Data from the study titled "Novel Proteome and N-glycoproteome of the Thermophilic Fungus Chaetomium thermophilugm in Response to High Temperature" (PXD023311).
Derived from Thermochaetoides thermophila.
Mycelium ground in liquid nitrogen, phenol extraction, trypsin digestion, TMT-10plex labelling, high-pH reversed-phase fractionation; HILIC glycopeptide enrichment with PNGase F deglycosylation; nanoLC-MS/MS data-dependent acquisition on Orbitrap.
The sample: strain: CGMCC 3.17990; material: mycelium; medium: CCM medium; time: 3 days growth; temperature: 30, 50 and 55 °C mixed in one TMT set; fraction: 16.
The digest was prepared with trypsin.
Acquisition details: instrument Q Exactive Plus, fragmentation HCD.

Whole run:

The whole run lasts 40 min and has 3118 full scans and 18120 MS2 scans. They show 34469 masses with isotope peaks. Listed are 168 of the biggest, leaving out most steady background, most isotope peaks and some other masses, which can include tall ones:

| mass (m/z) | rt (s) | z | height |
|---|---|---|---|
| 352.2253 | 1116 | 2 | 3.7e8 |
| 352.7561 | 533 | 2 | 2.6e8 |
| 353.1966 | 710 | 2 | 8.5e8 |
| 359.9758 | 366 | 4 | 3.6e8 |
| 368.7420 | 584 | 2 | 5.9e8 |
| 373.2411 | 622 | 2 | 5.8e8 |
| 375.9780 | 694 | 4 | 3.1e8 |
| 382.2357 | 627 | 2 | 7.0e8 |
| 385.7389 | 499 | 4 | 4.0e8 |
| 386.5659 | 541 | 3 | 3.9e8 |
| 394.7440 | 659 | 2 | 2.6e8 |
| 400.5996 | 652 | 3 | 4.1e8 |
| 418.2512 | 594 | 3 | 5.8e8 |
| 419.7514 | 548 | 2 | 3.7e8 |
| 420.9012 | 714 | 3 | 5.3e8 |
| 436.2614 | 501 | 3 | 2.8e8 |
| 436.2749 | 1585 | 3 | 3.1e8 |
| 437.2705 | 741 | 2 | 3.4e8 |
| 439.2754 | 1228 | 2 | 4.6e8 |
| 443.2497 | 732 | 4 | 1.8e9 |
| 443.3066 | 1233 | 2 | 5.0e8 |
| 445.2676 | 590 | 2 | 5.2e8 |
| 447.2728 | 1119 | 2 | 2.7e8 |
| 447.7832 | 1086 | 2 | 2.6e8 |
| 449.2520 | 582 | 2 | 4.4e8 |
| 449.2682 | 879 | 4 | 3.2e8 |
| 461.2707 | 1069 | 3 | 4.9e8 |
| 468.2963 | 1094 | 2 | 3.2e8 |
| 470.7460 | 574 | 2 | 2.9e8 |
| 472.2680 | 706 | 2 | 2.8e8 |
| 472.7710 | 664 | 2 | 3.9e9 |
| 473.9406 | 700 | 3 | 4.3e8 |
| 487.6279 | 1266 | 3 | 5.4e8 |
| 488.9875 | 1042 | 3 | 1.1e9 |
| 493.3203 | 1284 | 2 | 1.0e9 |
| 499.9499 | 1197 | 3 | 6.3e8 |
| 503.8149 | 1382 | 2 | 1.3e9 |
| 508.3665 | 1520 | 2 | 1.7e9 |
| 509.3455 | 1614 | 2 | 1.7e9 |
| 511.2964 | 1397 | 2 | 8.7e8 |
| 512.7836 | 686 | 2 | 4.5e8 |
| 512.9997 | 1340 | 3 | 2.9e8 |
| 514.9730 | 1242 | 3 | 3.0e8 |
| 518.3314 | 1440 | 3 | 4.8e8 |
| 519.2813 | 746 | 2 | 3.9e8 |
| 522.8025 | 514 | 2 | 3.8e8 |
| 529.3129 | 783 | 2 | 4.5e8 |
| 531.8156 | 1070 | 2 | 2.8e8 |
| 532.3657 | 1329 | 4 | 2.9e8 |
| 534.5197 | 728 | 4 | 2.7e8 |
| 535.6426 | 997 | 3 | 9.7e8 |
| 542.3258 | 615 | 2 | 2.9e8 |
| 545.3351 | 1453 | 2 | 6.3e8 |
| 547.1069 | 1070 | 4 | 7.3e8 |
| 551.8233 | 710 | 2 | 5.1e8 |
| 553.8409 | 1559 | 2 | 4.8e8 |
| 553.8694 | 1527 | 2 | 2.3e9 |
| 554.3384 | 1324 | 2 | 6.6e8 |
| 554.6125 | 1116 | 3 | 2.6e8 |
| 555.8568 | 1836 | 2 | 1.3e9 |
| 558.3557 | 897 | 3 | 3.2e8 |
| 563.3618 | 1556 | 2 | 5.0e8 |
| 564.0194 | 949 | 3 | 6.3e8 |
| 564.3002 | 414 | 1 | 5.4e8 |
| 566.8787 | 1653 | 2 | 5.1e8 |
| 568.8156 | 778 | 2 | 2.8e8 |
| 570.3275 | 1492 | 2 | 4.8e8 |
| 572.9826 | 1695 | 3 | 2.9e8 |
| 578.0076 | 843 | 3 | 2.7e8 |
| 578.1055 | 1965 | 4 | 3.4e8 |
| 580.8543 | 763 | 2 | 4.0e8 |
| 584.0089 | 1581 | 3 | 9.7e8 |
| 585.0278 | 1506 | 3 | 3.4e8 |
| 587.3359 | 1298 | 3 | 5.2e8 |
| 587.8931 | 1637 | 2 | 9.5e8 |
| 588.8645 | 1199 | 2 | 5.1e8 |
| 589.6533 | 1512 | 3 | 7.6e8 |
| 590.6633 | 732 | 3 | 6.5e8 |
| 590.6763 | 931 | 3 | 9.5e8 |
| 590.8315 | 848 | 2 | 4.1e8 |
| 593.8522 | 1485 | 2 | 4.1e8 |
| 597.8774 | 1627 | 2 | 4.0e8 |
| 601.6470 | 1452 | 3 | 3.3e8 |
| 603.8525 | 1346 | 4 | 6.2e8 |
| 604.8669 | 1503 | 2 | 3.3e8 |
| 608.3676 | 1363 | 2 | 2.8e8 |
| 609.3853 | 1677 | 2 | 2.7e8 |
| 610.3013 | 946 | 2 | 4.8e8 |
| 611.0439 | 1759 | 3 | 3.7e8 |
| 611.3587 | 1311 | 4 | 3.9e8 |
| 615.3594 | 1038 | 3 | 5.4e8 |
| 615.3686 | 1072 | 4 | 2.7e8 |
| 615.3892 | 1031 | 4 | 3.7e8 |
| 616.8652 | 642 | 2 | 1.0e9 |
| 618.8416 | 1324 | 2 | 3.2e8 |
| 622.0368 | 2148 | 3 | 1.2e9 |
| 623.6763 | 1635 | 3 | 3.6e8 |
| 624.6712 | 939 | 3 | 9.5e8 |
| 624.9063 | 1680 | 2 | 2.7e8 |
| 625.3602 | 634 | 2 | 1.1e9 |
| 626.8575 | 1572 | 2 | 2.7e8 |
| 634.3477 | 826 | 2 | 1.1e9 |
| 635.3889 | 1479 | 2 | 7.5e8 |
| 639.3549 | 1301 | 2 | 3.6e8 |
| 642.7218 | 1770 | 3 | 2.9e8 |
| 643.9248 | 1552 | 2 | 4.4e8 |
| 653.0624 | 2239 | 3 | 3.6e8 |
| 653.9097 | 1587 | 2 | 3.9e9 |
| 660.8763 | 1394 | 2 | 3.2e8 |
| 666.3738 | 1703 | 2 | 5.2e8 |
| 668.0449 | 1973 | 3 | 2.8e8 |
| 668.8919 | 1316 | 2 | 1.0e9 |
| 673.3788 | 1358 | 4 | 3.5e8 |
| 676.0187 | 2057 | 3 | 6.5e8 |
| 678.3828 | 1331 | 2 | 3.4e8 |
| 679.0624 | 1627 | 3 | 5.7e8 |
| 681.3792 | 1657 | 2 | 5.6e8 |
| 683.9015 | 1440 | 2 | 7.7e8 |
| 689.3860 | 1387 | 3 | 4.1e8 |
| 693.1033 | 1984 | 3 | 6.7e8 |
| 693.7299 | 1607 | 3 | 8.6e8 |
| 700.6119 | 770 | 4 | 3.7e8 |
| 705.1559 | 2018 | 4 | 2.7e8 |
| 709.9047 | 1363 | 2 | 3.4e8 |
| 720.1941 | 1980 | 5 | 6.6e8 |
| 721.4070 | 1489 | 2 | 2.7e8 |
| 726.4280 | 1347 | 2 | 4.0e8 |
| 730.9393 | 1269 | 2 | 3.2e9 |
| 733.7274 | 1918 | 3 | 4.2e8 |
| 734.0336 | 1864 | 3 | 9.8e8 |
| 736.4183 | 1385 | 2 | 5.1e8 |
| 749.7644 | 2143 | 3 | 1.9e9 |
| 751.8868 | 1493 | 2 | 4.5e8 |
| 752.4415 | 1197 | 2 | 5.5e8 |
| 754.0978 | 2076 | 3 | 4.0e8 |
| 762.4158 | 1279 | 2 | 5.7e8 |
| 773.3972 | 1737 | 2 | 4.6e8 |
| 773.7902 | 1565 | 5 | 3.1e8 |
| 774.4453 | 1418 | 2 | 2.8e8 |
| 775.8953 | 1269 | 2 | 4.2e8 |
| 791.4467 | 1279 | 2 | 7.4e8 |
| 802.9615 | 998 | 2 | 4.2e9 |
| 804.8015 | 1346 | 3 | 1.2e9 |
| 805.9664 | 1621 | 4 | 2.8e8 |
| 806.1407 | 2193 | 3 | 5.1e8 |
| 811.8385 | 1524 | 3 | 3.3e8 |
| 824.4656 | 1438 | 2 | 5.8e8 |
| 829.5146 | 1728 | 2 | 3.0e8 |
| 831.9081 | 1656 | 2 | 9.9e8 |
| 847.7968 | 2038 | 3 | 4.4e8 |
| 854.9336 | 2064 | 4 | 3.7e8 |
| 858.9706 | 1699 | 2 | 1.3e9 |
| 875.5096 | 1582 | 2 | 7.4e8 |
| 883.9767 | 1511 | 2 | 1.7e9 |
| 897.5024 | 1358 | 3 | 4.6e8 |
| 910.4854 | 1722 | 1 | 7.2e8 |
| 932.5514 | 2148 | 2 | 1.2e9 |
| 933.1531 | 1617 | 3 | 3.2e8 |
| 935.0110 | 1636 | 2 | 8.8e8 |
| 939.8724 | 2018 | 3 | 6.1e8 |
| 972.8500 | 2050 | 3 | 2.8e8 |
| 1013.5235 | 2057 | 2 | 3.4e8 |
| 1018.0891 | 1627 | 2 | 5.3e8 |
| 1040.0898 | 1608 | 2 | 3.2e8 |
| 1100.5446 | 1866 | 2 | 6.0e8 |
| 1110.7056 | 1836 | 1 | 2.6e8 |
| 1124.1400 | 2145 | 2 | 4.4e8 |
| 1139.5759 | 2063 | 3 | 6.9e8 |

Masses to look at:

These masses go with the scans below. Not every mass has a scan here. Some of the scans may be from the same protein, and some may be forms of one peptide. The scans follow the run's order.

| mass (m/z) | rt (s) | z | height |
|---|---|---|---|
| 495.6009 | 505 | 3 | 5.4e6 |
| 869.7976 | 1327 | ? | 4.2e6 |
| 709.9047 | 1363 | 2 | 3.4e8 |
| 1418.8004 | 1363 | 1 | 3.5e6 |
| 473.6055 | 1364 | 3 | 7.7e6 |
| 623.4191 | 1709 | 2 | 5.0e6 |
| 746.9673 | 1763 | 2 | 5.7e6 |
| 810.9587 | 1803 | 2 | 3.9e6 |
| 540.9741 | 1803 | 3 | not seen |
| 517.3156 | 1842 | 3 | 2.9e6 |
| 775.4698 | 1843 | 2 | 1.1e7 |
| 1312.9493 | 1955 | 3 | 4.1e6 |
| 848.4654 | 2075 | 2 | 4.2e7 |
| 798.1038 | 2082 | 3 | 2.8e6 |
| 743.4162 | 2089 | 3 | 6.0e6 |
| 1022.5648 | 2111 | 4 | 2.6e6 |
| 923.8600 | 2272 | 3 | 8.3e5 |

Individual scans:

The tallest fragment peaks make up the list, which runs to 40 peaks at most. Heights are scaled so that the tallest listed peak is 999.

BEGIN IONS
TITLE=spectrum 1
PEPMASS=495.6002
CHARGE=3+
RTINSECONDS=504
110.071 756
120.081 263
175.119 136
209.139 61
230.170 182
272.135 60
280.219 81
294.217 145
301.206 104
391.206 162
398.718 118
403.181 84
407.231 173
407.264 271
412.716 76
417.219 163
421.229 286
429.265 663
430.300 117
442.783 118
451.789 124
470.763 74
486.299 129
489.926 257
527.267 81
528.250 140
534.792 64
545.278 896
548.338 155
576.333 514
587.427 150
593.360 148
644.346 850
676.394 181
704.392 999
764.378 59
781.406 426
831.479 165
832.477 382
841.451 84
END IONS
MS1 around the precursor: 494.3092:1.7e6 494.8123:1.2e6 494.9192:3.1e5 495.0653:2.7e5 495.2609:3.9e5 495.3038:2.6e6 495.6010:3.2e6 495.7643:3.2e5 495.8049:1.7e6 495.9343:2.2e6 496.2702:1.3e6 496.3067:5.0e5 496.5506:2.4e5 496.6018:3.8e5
Leading candidate: [+229.1629]-AQFQHVQQNR
Probability: 99%
Other possibilities: none found
Source protein: F-box domain-containing protein (CTHT_0019790, G0S361, Chaetomium thermophilum)
Fragment assignments:
110.071: H immonium
120.081: F immonium
175.119: y(1)
230.170: whole tag
272.135: y(2)-NH3
301.206: b(1)
391.206: y(6)++
412.716: b(5)-NH3++
417.219: y(3)
421.229: b(5)++
429.265: b(2)
470.763: b(6)++
489.926: parent-NH3+++
527.267: y(4)-H2O
528.250: y(4)-NH3
534.792: b(7)++
545.278: y(4)
548.338: a(3)
576.333: b(3)
644.346: y(5)
676.394: a(4)
704.392: b(4)
764.378: y(6)-NH3
781.406: y(6)
841.451: b(5)

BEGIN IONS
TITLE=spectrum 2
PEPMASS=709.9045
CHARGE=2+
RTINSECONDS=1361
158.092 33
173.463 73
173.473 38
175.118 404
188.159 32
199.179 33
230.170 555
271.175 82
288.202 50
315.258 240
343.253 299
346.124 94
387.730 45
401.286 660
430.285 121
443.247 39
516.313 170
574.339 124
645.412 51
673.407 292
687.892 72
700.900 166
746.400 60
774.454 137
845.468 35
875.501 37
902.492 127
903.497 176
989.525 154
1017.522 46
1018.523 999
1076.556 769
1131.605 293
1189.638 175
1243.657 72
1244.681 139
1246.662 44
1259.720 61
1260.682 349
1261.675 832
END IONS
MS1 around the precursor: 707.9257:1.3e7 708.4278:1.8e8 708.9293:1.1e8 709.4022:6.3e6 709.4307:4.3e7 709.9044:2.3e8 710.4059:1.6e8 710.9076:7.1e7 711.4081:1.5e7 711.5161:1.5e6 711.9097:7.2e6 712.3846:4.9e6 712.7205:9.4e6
Leading candidate: [+229.1629]-ISSGVTEDLIR
Probability: 99%
Other possibilities: none found
Source protein: O-acetylhomoserine aminocarboxypropyltransferase (CTHT_0008580, G0S034, Chaetomium thermophilum)
Fragment assignments:
158.092: y(1)-NH3
175.118: y(1)
230.170: whole tag
271.175: y(2)-NH3
288.202: y(2)
315.258: a(1)
343.253: b(1)
346.124: int. TED
401.286: y(3)
430.285: b(2)
516.313: y(4)
574.339: b(4)
645.412: a(5)
673.407: b(5)
700.900: parent-H2O++
746.400: y(6)
774.454: b(6)
845.468: y(7)
875.501: a(7)
902.492: y(8)
903.497: b(7)
989.525: y(9)
1018.523: b(8)
1076.556: y(10)
1131.605: b(9)
1244.681: b(10)

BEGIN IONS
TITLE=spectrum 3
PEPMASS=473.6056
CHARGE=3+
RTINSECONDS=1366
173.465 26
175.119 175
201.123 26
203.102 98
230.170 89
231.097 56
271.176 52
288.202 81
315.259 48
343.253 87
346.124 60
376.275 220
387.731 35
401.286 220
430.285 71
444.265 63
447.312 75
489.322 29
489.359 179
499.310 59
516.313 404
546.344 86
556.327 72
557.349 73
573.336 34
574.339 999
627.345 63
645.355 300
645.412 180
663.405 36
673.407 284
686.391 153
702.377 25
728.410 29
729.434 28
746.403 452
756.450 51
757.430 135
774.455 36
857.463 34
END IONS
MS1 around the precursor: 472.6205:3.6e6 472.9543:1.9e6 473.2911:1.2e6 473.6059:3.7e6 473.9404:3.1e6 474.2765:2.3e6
Same neutral mass as scan 2, in a different charge state and at about the same time. The peaks in common include scan 2's b(4), b(5), b(6), y(1), y(2), y(3), y(4) and y(6).
Leading candidate: [+229.1629]-ISSGVTEDLIR
Probability: 99%
Other possibilities: none found
Source protein: O-acetylhomoserine aminocarboxypropyltransferase (CTHT_0008580, G0S034, Chaetomium thermophilum)
Fragment assignments:
175.119: y(1)
201.123: int. VT
203.102: int. TE-CO
230.170: whole tag
231.097: int. TE
271.176: y(2)-NH3
288.202: y(2)
315.259: a(1)
343.253: b(1)
346.124: int. TED
401.286: y(3)
430.285: b(2)
489.322: a(3)
499.310: b(3)-H2O
516.313: y(4)
546.344: a(4)
556.327: b(4)-H2O
574.339: b(4)
627.345: y(5)-H2O
645.355: y(5)
645.412: a(5)
673.407: b(5)
746.403: y(6)
756.450: b(6)-H2O
774.455: b(6)

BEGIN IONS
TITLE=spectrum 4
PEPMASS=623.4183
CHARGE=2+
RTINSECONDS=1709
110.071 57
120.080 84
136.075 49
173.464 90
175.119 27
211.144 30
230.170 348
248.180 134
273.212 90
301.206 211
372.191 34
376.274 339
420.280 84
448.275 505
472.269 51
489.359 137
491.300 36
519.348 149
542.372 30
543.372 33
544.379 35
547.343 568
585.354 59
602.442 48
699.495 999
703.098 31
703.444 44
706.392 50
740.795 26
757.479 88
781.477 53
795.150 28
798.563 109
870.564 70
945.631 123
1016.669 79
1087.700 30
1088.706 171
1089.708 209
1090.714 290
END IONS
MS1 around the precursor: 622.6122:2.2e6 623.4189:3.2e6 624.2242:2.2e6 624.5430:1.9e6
Leading candidate: [+229.1629]-AFVPLIK[+229.1629]
Probability: 90%
Other possibilities: [+229.1629]-AFVPIIK[+229.1629] 10%
The sequence fits with Ile and with Leu.
Source protein: Non-specific serine/threonine protein kinase (CTHT_0029300, G0S842, Chaetomium thermophilum)
Fragment assignments under the best match:
120.080: F immonium
211.144: int. PL
230.170: whole tag
273.212: a(1)
301.206: b(1)
376.274: y(1)
420.280: a(2)
448.275: b(2)
489.359: y(2)
519.348: a(3)
547.343: b(3)
602.442: y(3)
699.495: y(4)
757.479: b(5)
798.563: y(5)
870.564: b(6)
945.631: y(6)

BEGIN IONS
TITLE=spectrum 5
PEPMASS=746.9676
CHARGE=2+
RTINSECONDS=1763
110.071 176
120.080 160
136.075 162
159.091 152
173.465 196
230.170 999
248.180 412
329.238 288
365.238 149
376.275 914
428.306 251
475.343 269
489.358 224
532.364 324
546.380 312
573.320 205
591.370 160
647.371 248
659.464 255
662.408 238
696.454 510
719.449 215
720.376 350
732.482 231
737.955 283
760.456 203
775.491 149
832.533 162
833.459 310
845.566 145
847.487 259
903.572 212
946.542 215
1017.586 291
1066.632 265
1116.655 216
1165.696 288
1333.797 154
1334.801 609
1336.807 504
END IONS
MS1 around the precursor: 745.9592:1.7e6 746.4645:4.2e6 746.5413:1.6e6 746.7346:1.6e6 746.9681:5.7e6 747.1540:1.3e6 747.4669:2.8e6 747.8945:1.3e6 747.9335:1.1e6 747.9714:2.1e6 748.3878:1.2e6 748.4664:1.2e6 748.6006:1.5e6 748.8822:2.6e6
Leading candidate: [+229.1629]-GFGGVLSIGVK[+229.1629] picked at isotope +1
Probability: 99%
Other possibilities: none found
Source protein: O-acetylhomoserine aminocarboxypropyltransferase (CTHT_0008580, G0S034, Chaetomium thermophilum)
Fragment assignments:
120.080: F immonium
230.170: whole tag
376.275: y(1)
475.343: y(2)
532.364: y(3)
647.371: b(5)
732.482: y(5)
737.955: parent-NH3++
760.456: b(6)
845.566: y(6)
847.487: b(7)
1017.586: b(9)
1116.655: b(10)

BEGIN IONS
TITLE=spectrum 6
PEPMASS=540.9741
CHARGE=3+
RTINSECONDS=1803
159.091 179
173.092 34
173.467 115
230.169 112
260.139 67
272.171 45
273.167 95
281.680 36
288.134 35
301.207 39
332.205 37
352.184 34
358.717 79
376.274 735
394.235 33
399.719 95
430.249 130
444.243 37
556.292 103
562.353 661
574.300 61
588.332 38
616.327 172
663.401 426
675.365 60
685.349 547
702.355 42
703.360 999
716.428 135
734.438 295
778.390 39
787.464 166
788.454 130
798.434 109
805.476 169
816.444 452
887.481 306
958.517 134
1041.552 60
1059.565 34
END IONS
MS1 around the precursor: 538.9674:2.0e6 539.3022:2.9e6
Leading candidate: [+229.1629]-AEWSIAATWK[+229.1629]
Probability: 99%
Other possibilities: none found
Source protein: Acid phosphatase-like protein (CTHT_0001990, G0RZ77, Chaetomium thermophilum)
Fragment assignments:
159.091: W immonium
173.092: int. AT
230.169: whole tag
260.139: int. TW-CO
273.167: y(2)-NH3++
281.680: y(2)++
288.134: int. TW
301.207: b(1)
332.205: y(3)++
358.717: y(4)-H2O++
376.274: y(1)
394.235: y(5)-H2O++
430.249: b(2)
562.353: y(2)
588.332: a(3)
616.327: b(3)
663.401: y(3)
675.365: a(4)
685.349: b(4)-H2O
703.360: b(4)
716.428: y(4)-H2O
734.438: y(4)
787.464: y(5)-H2O
788.454: y(5)-NH3
798.434: b(5)-H2O
805.476: y(5)
816.444: b(5)
887.481: b(6)
958.517: b(7)
1041.552: b(8)-H2O
1059.565: b(8)

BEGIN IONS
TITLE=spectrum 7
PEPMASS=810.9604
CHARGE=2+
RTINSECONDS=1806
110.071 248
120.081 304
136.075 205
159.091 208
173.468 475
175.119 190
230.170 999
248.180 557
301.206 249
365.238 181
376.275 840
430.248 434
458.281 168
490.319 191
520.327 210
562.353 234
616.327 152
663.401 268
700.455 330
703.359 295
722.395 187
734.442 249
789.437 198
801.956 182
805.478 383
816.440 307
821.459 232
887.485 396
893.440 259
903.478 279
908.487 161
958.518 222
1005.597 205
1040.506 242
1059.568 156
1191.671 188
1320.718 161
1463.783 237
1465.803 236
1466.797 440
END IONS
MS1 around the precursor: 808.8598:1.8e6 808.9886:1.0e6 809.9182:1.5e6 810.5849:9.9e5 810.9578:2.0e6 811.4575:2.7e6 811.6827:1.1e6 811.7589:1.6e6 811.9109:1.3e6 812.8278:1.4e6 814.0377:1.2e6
The same neutral mass as scan 6, at another charge and at about the same time. Recurring here: scan 6's b(6), b(7), b(8), y(1), y(2), y(3), y(4) and y(5).
Leading candidate: [+229.1629]-AEWSIAATWK[+229.1629]
Probability: 99%
Other possibilities: none found
Source protein: Acid phosphatase-like protein (CTHT_0001990, G0RZ77, Chaetomium thermophilum)
Fragment assignments:
159.091: W immonium
230.170: whole tag
301.206: b(1)
376.275: y(1)
430.248: b(2)
562.353: y(2)
616.327: b(3)
663.401: y(3)
703.359: b(4)
734.442: y(4)
801.956: parent-H2O++
805.478: y(5)
816.440: b(5)
887.485: b(6)
958.518: b(7)
1005.597: y(7)
1059.568: b(8)
1191.671: y(8)
1320.718: y(9)

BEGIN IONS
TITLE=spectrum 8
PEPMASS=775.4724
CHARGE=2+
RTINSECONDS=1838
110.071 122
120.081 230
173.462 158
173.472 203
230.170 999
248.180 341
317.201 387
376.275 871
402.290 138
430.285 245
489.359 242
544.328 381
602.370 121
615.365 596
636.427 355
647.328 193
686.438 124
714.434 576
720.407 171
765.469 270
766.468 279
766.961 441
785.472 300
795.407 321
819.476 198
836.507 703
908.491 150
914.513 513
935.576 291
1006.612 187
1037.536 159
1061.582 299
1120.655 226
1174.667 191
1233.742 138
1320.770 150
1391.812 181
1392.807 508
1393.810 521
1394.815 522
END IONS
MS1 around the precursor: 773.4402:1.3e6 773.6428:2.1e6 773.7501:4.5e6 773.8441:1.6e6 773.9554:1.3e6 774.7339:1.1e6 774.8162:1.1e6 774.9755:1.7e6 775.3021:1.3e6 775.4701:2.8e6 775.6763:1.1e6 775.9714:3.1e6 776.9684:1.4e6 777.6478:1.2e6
Leading candidate: [+229.1629]-SLNAVAEFIK[+229.1629]
Probability: 99%
Other possibilities: none found
Source protein: Histone deacetylase-like protein (CTHT_0004190, G0RZU2, Chaetomium thermophilum)
Fragment assignments:
120.081: F immonium
230.170: whole tag
317.201: b(1)
376.275: y(1)
402.290: a(2)
430.285: b(2)
489.359: y(2)
544.328: b(3)
615.365: b(4)
636.427: y(3)
686.438: a(5)
714.434: b(5)
765.469: y(4)
766.468: parent-H2O++
766.961: parent-NH3++
785.472: b(6)
819.476: y(5)-NH3
836.507: y(5)
914.513: b(7)
935.576: y(6)
1006.612: y(7)
1061.582: b(8)
1120.655: y(8)
1174.667: b(9)
1233.742: y(9)

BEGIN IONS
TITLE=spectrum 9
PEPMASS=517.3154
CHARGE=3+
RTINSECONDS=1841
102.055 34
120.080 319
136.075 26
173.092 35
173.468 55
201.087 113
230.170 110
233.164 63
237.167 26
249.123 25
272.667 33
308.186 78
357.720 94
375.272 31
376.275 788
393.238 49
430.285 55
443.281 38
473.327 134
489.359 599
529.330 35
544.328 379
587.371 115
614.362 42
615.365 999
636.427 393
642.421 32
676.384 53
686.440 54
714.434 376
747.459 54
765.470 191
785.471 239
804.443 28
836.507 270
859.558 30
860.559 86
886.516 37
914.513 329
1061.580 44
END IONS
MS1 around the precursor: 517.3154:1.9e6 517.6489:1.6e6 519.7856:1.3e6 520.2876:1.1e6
The same neutral mass as scan 8, in a different charge state and at about the same time. Shared peaks include that scan's b(6), b(7), b(8), y(1), y(2), y(3), y(4) and y(5).
Leading candidate: [+229.1629]-SLNAVAEFIK[+229.1629]
Probability: 99%
Other possibilities: none found
Source protein: Histone deacetylase-like protein (CTHT_0004190, G0RZU2, Chaetomium thermophilum)
Fragment assignments:
102.055: E immonium
120.080: F immonium
173.092: int. AE-CO
201.087: int. AE
230.170: whole tag
376.275: y(1)
430.285: b(2)
489.359: y(2)
544.328: b(3)
587.371: a(4)
615.365: b(4)
636.427: y(3)
686.440: a(5)
714.434: b(5)
747.459: y(4)-H2O
765.470: y(4)
785.471: b(6)
836.507: y(5)
886.516: a(7)
914.513: b(7)
1061.580: b(8)

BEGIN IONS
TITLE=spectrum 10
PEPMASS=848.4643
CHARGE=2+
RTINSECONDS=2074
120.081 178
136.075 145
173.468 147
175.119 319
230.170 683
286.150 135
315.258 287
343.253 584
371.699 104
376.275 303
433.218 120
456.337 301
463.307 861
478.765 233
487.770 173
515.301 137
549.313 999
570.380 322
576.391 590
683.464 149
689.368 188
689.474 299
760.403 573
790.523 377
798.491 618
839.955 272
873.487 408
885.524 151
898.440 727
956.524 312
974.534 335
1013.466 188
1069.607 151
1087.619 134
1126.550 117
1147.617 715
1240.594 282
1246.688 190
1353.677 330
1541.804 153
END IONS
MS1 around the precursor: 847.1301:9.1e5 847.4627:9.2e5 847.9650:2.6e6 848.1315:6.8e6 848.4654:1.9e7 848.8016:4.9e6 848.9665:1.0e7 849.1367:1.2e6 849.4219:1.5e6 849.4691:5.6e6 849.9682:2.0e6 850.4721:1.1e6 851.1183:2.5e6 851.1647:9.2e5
Leading candidate: [+229.1629]-LLNLDSFDVFQR
Probability: 99%
Other possibilities: none found
Source protein: Acid phosphatase-like protein (CTHT_0001990, G0RZ77, Chaetomium thermophilum)
Fragment assignments:
120.081: F immonium
175.119: y(1)
230.170: whole tag
286.150: y(2)-NH3
315.258: a(1)
343.253: b(1)
433.218: y(3)-NH3
456.337: b(2)
549.313: y(4)
570.380: b(3)
683.464: b(4)
798.491: b(5)
839.955: parent-NH3++
885.524: b(6)
898.440: y(7)
1013.466: y(8)
1126.550: y(9)
1147.617: b(8)
1240.594: y(10)
1246.688: b(9)
1353.677: y(11)

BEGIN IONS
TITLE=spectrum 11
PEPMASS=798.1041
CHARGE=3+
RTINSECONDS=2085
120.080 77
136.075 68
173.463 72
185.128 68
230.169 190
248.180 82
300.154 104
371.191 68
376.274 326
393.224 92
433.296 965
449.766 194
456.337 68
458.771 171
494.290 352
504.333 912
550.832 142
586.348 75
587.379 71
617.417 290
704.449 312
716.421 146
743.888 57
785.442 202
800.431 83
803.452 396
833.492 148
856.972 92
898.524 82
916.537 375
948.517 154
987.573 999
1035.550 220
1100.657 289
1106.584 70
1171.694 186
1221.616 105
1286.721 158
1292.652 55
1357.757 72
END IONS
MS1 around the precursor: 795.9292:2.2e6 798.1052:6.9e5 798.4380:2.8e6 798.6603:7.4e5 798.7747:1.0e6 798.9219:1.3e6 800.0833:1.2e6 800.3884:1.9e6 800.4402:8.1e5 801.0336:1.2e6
Leading candidate: [+229.1629]-LLMESLALADASDESLAGK[+229.1629]
Probability: 99%
Other possibilities: none found
Source protein: Non-specific serine/threonine protein kinase (CTHT_0029300, G0S842, Chaetomium thermophilum)
Fragment assignments:
185.128: int. LA
230.169: whole tag
300.154: int. LAD
371.191: int. ALAD
376.274: y(1)
433.296: y(2)
456.337: b(2)
504.333: y(3)
587.379: b(3)
617.417: y(4)
704.449: y(5)
716.421: b(4)
785.442: b(5)-H2O
803.452: b(5)
833.492: y(6)
898.524: b(6)-H2O
916.537: b(6)
948.517: y(7)
987.573: b(7)
1035.550: y(8)
1100.657: b(8)
1106.584: y(9)
1171.694: b(9)
1221.616: y(10)
1286.721: b(10)
1292.652: y(11)
1357.757: b(11)

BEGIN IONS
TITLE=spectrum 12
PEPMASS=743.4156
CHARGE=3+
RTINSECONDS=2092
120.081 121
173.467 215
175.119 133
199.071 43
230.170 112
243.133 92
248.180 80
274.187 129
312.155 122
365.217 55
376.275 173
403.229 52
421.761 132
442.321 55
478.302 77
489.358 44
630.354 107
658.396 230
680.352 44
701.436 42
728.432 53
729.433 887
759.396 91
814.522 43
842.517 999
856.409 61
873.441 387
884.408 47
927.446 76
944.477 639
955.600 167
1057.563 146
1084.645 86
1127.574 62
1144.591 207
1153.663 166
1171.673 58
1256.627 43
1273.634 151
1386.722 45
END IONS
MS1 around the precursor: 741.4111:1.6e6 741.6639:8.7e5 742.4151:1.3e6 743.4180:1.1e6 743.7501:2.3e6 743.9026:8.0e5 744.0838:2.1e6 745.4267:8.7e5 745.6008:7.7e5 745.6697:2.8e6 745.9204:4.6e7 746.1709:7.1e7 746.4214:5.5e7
Leading candidate: [+229.1629]-VLSEAILESLANENLEVR
Probability: 99%
Other possibilities: none found
Source protein: Non-specific serine/threonine protein kinase (CTHT_0029300, G0S842, Chaetomium thermophilum)
Fragment assignments:
175.119: y(1)
230.170: whole tag
243.133: int. LE
274.187: y(2)
403.229: y(3)
442.321: b(2)
630.354: y(5)
658.396: b(4)
701.436: a(5)
729.433: b(5)
759.396: y(6)
814.522: a(6)
842.517: b(6)
856.409: y(7)-NH3
873.441: y(7)
927.446: y(8)-NH3
944.477: y(8)
955.600: b(7)
1057.563: y(9)
1084.645: b(8)
1127.574: y(10)-NH3
1144.591: y(10)
1153.663: b(9)-H2O
1171.673: b(9)
1273.634: y(11)
1386.722: y(12)

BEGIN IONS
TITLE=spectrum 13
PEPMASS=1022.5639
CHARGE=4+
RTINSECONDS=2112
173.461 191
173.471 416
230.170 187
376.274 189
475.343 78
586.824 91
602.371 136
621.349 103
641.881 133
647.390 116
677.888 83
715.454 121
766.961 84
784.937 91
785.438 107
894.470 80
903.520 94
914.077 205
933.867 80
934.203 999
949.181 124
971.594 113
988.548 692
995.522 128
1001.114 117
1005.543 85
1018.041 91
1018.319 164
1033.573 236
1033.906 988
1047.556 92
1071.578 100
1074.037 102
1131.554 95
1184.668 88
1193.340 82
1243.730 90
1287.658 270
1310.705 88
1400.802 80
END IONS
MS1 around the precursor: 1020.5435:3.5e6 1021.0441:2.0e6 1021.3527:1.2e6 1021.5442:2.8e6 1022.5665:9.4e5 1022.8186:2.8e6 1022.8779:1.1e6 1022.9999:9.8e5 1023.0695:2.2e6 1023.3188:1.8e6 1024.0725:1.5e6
Leading candidate: [+229.1629]-SATLLSADPSDPEK[+229.1629]C[+57.0215]DDK[+229.1629]LITSIINTLQVVR
Probability: 60%
Other possibilities: none found
Source protein: Non-specific serine/threonine protein kinase (CTHT_0029300, G0S842, Chaetomium thermophilum), if the peptide is right
Fragment assignments:
230.170: whole tag
602.371: b(4)
715.454: b(5)
914.077: y(14)++
934.203: y(20)+++
971.594: y(15)++
988.548: b(8)
1018.319: parent-NH3++++
1033.906: y(23)+++
1243.730: y(11)
1287.658: b(11)
1400.802: y(20)++

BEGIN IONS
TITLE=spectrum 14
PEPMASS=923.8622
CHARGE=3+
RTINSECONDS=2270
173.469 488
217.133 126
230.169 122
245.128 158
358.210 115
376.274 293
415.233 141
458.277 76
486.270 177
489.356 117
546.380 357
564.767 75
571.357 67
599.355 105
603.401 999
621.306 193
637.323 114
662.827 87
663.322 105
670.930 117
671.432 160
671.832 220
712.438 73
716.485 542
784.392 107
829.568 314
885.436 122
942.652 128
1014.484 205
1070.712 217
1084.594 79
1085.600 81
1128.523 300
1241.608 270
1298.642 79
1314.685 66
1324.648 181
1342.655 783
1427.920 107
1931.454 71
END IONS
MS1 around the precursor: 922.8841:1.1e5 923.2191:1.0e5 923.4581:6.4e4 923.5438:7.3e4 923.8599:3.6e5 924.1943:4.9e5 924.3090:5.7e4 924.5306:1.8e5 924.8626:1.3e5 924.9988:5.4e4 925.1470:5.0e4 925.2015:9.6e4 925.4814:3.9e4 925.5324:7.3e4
Leading candidate: not identified

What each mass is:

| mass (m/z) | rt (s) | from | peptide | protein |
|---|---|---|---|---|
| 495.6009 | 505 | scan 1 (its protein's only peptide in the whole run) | [+229.1629]-AQFQHVQQNR | F-box domain-containing protein (G0S361) (rests on one peptide) |
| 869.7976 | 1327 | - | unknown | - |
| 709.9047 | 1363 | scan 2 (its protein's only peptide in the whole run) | [+229.1629]-ISSGVTEDLIR | O-acetylhomoserine aminocarboxypropyltransferase (G0S034) (rests on one peptide) |
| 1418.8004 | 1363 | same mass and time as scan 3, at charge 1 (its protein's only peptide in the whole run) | [+229.1629]-ISSGVTEDLIR | O-acetylhomoserine aminocarboxypropyltransferase (G0S034) (rests on one peptide) |
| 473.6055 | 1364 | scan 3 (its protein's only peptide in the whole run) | [+229.1629]-ISSGVTEDLIR | O-acetylhomoserine aminocarboxypropyltransferase (G0S034) (rests on one peptide) |
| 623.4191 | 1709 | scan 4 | [+229.1629]-AFVPLIK[+229.1629] | Non-specific serine/threonine protein kinase (G0S842) |
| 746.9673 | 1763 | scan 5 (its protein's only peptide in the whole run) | [+229.1629]-GFGGVLSIGVK[+229.1629] picked at isotope +1 | O-acetylhomoserine aminocarboxypropyltransferase (G0S034) (rests on one peptide) |
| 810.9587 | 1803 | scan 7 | [+229.1629]-AEWSIAATWK[+229.1629] | Acid phosphatase-like protein (G0RZ77) |
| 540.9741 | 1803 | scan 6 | [+229.1629]-AEWSIAATWK[+229.1629] | Acid phosphatase-like protein (G0RZ77) |
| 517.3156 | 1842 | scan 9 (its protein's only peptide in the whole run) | [+229.1629]-SLNAVAEFIK[+229.1629] | Histone deacetylase-like protein (G0RZU2) (rests on one peptide) |
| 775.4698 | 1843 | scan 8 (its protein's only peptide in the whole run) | [+229.1629]-SLNAVAEFIK[+229.1629] | Histone deacetylase-like protein (G0RZU2) (rests on one peptide) |
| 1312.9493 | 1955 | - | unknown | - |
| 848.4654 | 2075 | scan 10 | [+229.1629]-LLNLDSFDVFQR | Acid phosphatase-like protein (G0RZ77) |
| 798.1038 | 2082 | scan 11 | [+229.1629]-LLMESLALADASDESLAGK[+229.1629] | Non-specific serine/threonine protein kinase (G0S842) |
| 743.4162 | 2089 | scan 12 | [+229.1629]-VLSEAILESLANENLEVR | Non-specific serine/threonine protein kinase (G0S842) |
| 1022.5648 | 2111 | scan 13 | [+229.1629]-SATLLSADPSDPEK[+229.1629]C[+57.0215]DDK[+229.1629]LITSIINTLQVVR (uncertain) | Non-specific serine/threonine protein kinase (G0S842), if the peptide is right |
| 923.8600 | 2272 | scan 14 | unknown | - |

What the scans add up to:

- Scans 2, 3 and 5: 2 peptides of O-acetylhomoserine aminocarboxypropyltransferase (CTHT_0008580, G0S034, Chaetomium thermophilum). These scans cover residues 341-351 and 397-407 of its 439 residues.
- Scans 4, 11 and 12: 3 peptides of Non-specific serine/threonine protein kinase (CTHT_0029300, G0S842, Chaetomium thermophilum). These scans cover residues 275-281, 1135-1152 and 1388-1406 of its 3893 residues. Scan 13 may belong here too.
- Scans 6, 7 and 10: 2 peptides of Acid phosphatase-like protein (CTHT_0001990, G0RZ77, Chaetomium thermophilum). These scans cover residues 166-177 and 357-366 of its 394 residues.